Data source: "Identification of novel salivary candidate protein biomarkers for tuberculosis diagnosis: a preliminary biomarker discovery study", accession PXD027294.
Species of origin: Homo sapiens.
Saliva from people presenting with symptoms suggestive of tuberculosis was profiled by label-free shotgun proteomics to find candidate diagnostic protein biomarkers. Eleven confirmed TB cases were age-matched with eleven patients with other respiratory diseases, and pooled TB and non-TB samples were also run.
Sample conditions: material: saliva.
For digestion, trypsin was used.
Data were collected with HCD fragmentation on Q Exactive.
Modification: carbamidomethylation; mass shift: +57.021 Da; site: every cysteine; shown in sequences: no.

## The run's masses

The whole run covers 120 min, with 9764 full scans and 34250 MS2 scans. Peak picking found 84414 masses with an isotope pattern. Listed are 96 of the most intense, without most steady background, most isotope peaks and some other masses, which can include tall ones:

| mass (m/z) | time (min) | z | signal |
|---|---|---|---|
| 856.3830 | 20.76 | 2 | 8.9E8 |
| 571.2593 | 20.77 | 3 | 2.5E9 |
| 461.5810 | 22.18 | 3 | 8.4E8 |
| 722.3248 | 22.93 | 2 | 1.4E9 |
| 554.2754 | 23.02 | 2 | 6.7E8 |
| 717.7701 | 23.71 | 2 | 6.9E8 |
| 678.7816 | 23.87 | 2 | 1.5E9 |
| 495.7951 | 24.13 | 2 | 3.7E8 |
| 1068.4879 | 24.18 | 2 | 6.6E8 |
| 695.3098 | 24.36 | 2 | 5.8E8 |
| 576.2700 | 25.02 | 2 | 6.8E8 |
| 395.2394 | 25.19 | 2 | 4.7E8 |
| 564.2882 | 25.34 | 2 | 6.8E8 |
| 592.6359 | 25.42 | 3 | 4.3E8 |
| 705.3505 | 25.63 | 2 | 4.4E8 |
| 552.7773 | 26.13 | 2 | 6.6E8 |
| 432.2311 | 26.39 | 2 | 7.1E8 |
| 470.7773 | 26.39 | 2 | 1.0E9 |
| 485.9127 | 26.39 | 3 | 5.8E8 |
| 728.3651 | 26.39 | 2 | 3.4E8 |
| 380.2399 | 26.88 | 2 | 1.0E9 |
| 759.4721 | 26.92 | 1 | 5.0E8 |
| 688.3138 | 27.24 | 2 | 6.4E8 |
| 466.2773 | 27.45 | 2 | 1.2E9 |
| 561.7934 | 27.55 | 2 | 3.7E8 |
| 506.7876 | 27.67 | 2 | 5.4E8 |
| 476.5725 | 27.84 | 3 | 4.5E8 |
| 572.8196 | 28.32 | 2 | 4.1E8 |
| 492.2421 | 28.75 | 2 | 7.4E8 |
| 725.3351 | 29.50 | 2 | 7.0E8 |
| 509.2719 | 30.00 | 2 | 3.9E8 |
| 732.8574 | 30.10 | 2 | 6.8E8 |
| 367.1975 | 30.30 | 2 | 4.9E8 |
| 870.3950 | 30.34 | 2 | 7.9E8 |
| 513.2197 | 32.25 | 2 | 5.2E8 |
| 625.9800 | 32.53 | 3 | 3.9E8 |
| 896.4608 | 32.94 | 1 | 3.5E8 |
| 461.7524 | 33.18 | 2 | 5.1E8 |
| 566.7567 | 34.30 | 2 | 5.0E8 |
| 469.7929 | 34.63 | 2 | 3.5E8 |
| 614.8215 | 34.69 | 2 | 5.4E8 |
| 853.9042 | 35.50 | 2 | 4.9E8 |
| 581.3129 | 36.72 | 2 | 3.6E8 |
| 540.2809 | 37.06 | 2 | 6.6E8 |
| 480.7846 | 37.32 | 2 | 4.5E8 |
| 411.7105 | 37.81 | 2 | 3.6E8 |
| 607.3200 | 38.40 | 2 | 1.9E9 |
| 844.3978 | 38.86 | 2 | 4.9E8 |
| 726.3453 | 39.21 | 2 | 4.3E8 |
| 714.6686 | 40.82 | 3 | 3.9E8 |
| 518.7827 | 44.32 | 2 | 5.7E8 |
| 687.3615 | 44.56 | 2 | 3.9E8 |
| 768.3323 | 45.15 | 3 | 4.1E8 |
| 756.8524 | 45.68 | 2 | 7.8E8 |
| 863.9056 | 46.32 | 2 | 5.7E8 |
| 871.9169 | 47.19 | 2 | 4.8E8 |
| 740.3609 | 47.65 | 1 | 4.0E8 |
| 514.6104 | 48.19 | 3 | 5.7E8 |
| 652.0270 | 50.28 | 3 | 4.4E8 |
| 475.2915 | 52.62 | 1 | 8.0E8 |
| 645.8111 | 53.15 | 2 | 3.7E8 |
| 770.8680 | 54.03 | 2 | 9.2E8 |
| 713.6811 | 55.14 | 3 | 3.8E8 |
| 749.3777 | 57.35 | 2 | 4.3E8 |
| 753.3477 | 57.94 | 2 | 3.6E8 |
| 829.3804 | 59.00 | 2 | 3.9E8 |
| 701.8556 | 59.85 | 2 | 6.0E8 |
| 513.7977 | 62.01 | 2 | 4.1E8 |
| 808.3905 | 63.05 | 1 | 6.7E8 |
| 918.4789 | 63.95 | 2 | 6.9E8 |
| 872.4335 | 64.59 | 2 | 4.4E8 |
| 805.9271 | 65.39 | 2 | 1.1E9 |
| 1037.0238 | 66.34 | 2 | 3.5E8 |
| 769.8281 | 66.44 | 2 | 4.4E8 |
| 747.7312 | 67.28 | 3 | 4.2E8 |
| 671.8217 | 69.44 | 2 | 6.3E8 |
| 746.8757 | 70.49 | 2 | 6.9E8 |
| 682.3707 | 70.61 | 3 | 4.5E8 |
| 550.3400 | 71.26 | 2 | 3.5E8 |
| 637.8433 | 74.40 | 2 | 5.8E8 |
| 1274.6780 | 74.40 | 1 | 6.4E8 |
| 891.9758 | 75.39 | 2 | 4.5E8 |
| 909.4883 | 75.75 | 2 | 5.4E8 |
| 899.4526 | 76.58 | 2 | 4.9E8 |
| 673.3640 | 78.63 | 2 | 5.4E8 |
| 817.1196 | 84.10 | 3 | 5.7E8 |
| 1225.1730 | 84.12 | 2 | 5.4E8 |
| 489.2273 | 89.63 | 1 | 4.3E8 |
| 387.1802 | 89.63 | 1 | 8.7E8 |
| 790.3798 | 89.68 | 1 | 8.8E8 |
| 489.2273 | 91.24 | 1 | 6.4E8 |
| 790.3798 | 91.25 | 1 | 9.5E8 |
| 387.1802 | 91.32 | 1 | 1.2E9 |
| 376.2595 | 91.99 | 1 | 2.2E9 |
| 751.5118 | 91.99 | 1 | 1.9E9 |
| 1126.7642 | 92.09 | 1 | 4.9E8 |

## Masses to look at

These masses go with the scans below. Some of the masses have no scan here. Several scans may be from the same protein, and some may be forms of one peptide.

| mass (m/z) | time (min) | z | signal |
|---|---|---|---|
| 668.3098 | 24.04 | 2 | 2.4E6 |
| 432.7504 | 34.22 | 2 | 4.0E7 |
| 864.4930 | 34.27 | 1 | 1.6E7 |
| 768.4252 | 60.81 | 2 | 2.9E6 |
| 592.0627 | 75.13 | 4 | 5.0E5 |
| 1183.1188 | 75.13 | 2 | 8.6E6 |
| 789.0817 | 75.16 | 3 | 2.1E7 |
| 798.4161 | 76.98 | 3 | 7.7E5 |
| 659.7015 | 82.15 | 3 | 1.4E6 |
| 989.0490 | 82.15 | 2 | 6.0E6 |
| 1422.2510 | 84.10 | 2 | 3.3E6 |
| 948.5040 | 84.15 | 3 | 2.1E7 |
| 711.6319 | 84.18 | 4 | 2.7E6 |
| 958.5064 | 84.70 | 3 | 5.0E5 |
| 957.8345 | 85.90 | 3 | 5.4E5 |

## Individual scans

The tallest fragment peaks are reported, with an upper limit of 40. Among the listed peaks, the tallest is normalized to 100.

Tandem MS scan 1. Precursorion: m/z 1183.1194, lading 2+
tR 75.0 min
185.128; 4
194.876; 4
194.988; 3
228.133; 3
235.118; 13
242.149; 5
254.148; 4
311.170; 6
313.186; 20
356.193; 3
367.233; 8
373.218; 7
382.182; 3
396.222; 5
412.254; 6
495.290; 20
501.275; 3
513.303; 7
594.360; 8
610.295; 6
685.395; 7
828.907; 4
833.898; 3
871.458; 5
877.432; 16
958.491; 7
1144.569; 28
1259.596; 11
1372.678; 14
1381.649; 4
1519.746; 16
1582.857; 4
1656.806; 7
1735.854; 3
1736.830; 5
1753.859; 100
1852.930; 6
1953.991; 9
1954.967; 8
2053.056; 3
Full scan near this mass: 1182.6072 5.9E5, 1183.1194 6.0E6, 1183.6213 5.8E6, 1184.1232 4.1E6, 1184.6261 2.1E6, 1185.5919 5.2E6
Suggested sequence: ALQVTVPHFLDWSGEALQPTR [near certain, 99%]
Ions assigned: 1753.859 [y15], 1144.569 [y10], 313.186 [b3], 495.290 [b5-18], 877.432 [y15(2+)], 1519.746 [y13], 1372.678 [y12], 235.118 [int(PH)], 1259.596 [y11], 594.360 [b6-18], 373.218 [y3], 513.303 [b5], 1656.806 [y14], 685.395 [y6], 958.491 [y9], 1852.930 [y16], 610.295 [int(PHFLD)], 412.254 [b4], 1736.830 [y15-17], 871.458 [y8], 242.149 [int(LQ)], 185.128 [b2], 828.907 [y14(2+)], 228.133 [int(QV)], 1735.854 [y15-18], 2053.056 [y18], 356.193 [y3-17], 501.275 [y4]

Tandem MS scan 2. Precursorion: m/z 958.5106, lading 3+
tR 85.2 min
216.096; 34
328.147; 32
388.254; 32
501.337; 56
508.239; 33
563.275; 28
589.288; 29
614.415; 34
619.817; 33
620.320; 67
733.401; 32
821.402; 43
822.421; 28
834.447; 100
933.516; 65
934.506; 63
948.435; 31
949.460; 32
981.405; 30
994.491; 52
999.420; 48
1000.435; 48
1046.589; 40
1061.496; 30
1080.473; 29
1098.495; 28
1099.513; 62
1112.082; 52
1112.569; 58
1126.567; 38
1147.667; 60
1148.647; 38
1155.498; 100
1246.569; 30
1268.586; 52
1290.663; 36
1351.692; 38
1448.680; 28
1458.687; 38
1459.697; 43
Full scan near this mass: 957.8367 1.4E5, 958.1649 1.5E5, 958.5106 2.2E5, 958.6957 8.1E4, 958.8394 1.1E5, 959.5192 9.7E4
Suggested sequence: HVGTE[+14.0157]GSM[+15.9949]ATVGLSQQLFDSALLLLQK [long shot, 30%]; or something else [likely, 70%]
Ions assigned: 1147.667 [y10], 501.337 [y4], 614.415 [y5], 388.254 [y3]

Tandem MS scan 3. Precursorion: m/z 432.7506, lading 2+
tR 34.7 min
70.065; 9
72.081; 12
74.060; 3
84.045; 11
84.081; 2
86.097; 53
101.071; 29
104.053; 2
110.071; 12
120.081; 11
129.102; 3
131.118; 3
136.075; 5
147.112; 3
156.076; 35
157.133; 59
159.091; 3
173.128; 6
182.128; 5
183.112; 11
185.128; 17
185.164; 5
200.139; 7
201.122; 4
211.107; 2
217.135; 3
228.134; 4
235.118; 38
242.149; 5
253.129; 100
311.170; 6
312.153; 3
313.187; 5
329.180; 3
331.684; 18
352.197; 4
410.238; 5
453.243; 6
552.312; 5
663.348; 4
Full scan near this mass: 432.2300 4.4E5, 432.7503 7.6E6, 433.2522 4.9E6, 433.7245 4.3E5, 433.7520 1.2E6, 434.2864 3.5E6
Against scan 1, the neutral mass is about 1500.74 Da lighter. Shared peaks include scan 1's b2 and b3. Shifted by that mass: scan 1's y15 to 253.129 (y2 here), y16 to 352.197 (y3 here), y18 to 552.312 (y5 here).
Suggested sequence: ALQVTVPH [near certain, 99%]
Ions assigned: 253.129 [y2], 157.133 [a2], 86.097 [immonium L/I], 235.118 [y2-18], 156.076 [y1], 101.071 [immonium Q], 331.684 [y6-18(2+)], 185.128 [b2], 110.071 [immonium H], 72.081 [immonium V], 183.112 [int(VT-18)], 84.045 [immonium Q-17], 70.065 [immonium P], 200.139 [int(QV-28)], 173.128 [int(VT-28)], 311.170 [int(QVT-18)], 453.243 [y4], 242.149 [int(LQ)], 313.187 [b3], 552.312 [y5], 228.134 [int(QV)], 352.197 [y3], 663.348 [y6-17], 201.122 [int(VT)], 74.060 [immonium T], 329.180 [int(QVT)]

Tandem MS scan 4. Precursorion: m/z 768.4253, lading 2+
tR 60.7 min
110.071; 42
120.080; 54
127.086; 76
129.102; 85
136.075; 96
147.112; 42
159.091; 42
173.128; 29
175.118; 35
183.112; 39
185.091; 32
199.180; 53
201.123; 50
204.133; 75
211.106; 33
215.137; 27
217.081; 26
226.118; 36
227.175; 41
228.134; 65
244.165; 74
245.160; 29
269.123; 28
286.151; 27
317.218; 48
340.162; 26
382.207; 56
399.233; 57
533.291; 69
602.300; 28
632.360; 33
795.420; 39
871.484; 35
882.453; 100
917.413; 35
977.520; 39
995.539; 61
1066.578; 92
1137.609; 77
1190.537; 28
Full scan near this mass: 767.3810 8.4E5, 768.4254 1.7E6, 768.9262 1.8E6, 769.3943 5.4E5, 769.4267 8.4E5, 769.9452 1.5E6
Suggested sequence: LNK[+43.0058]AALSYVSEIGK [very likely, 90%]
Ions assigned: 882.453 [y8], 136.075 [immonium Y], 1066.578 [y10], 129.102 [y1-18], 1137.609 [y11], 204.133 [y2], 533.291 [y5], 228.134 [b2], 995.539 [y9], 399.233 [b3], 382.207 [b3-17], 201.123 [int(LS)], 317.218 [y3], 147.112 [y1], 183.112 [int(LS-18)], 977.520 [y9-18], 795.420 [y7], 211.106 [b2-17], 632.360 [y6], 173.128 [int(LS-28)], 286.151 [int(NK[+43.0058])], 217.081 [int(SE)]

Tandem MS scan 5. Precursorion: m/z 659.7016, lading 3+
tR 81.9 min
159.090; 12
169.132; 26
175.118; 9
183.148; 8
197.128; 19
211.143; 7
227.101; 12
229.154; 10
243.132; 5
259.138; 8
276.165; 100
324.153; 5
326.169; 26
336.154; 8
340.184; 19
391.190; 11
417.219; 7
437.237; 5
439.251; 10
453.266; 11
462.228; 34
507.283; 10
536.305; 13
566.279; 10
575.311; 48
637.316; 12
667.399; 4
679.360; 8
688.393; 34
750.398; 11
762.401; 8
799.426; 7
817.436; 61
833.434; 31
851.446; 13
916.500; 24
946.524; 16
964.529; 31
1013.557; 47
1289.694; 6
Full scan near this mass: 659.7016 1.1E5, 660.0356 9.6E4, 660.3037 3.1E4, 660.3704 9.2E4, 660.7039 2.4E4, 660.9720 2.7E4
Suggested sequence: APEPLELTLPVELLADTR [near certain, 99%]
Ions assigned: 276.165 [y2], 817.436 [y7], 575.311 [y5], 1013.557 [y9], 462.228 [y4], 688.393 [y6], 964.529 [b9], 833.434 [b8-18], 169.132 [int(PV-28)], 326.169 [int(PVE)], 916.500 [y8], 197.128 [int(PV)], 340.184 [int(EPL)], 946.524 [b9-18], 851.446 [b8], 227.101 [int(PE)], 637.316 [b6], 453.266 [int(PLEL)], 750.398 [b7], 391.190 [y3], 566.279 [int(PEPLE)], 439.251 [int(LPVE)], 507.283 [y9(2+)], 175.118 [y1], 679.360 [int(PEPLEL)], 183.148 [int(PL-28)], 259.138 [y2-17], 799.426 [y7-18], 211.143 [int(PL)], 1289.694 [b12], 437.237 [int(PEPL)], 243.132 [int(LE)], 324.153 [int(PEP)], 667.399 [int(PLELTL)]

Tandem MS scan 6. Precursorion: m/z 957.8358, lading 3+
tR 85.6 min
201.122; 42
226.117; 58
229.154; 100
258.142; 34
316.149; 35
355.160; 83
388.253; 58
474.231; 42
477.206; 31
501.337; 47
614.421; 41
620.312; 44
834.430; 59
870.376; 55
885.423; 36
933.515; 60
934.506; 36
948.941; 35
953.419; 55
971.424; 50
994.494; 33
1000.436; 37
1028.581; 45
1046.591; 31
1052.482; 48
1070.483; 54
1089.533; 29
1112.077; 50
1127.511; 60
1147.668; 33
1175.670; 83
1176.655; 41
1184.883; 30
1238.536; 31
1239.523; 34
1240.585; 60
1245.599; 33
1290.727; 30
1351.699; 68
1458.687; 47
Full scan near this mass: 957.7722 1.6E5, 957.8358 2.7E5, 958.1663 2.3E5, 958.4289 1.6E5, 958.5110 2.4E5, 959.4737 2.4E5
Suggested sequence: HVGTEGSMATVGLSQQLFDS[+27.9949]ALLLLQK [long shot, 35%]; or something else [likely, 65%]
Ions assigned: 1175.670 [y10], 1240.585 [b13], 1127.511 [b12], 388.253 [y3], 870.376 [b9], 953.419 [b10-18], 1070.483 [b11], 971.424 [b10], 1052.482 [b11-18], 501.337 [y4], 1028.581 [y9], 614.421 [y5], 258.142 [y2-17], 477.206 [b10-18(2+)]

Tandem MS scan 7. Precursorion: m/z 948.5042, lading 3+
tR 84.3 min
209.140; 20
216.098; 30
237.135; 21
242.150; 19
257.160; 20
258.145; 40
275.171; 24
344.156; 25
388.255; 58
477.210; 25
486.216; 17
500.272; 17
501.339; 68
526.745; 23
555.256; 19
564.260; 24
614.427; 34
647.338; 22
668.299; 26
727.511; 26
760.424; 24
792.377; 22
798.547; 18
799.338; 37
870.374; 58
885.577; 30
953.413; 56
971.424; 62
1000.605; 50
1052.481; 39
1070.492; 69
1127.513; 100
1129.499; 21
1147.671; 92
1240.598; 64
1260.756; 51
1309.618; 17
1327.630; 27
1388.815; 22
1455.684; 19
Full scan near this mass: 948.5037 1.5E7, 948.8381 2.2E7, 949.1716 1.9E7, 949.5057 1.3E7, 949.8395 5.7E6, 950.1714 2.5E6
Suggested sequence: HVGTEGSMATVGLSQQLFDSALLLLQK [near certain, 99%]
Ions assigned: 1127.513 [b12], 1147.671 [y10], 1070.492 [b11], 501.339 [y4], 1240.598 [b13], 971.424 [b10], 388.255 [y3], 870.374 [b9], 953.413 [b10-18], 1260.756 [y11], 1000.605 [y9], 258.145 [y2-17], 1052.481 [b11-18], 799.338 [b8], 614.427 [y5], 216.098 [int(SQ)], 885.577 [y8], 1327.630 [b14], 727.511 [y6], 668.299 [b7], 344.156 [int(SQQ)], 477.210 [b10-18(2+)], 564.260 [b12(2+)], 275.171 [y2], 526.745 [b11-18(2+)], 1388.815 [y12], 792.377 [b16(2+)], 237.135 [b2], 257.160 [y2-18], 209.140 [a2], 1455.684 [b15], 555.256 [b12-18(2+)], 242.150 [int(QL)], 798.547 [y7], 486.216 [b10(2+)], 1309.618 [b14-18]

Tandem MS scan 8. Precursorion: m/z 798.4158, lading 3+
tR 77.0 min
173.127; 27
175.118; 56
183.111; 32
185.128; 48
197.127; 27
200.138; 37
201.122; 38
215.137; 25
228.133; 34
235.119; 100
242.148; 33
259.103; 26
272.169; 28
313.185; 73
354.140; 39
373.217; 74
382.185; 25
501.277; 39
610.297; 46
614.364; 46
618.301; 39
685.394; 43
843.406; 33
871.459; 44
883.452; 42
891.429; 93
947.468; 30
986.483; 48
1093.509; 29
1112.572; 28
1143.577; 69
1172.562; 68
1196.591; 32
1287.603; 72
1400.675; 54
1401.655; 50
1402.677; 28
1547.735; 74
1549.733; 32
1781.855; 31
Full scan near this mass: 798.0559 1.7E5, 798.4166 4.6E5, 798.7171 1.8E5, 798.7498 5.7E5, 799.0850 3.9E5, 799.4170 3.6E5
Compared with scan 1, the neutral mass is about 28.00 Da heavier. Recurring here: scan 1's b2, b3, y3, y4, y6 and y8. Shifted by that mass: that scan's y9 to 986.483, y10 to 1172.562, y11 to 1287.603, y12 to 1400.675, y13 to 1547.735.
Suggested sequence: ALQVTVPHFLDWS[+27.9949]GEALQPTR [very likely, 90%]
Ions assigned: 235.119 [int(PH)], 891.429 [y15(2+)], 1547.735 [y13], 373.217 [y3], 313.185 [b3], 1287.603 [y11], 1172.562 [y10], 175.118 [y1], 1400.675 [y12], 986.483 [y9], 185.128 [b2], 614.364 [y5], 610.297 [int(PHFLD)], 871.459 [y8], 685.394 [y6], 501.277 [y4], 201.122 [int(VT)], 200.138 [int(QV-28)], 228.133 [int(QV)], 242.148 [int(LQ)], 183.111 [int(VT-18)], 1781.855 [y15], 173.127 [int(VT-28)], 197.127 [int(VP)], 382.185 [int(PHF)]

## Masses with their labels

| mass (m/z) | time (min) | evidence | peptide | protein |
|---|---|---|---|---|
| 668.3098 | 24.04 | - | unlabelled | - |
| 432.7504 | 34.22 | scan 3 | ALQVTVPH | BPIFB2 |
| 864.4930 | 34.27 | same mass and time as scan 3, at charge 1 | ALQVTVPH | BPIFB2 |
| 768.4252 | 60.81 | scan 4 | LNK[+43.0058]AALSYVSEIGK | BPIFB2 |
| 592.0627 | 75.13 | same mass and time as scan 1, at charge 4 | ALQVTVPHFLDWSGEALQPTR | BPIFB2 |
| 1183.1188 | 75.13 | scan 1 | ALQVTVPHFLDWSGEALQPTR | BPIFB2 |
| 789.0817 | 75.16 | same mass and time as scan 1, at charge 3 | ALQVTVPHFLDWSGEALQPTR | BPIFB2 |
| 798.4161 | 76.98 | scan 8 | ALQVTVPHFLDWS[+27.9949]GEALQPTR | BPIFB2 |
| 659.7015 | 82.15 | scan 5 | APEPLELTLPVELLADTR | BPIFB2 |
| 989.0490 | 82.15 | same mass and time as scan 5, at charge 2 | APEPLELTLPVELLADTR | BPIFB2 |
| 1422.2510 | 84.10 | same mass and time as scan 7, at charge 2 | HVGTEGSMATVGLSQQLFDSALLLLQK | BPIFB2 |
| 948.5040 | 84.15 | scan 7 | HVGTEGSMATVGLSQQLFDSALLLLQK | BPIFB2 |
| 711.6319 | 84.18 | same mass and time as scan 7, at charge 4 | HVGTEGSMATVGLSQQLFDSALLLLQK | BPIFB2 |
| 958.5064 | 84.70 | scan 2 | HVGTE[+14.0157]GSM[+15.9949]ATVGLSQQLFDSALLLLQK (only a guess) | BPIFB2, if the peptide is right |
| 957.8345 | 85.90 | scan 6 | HVGTEGSMATVGLSQQLFDS[+27.9949]ALLLLQK (only a guess) | BPIFB2, if the peptide is right |

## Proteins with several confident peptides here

- Scans 1, 3, 4, 5, 7 and 8: 5 peptides of BPI fold-containing family B member 2 (BPIFB2, Q8N4F0). These scans cover residues 29-42, 48-68, 104-121 and 247-273 of its 458 residues. Scans 2 and 6 may belong here too.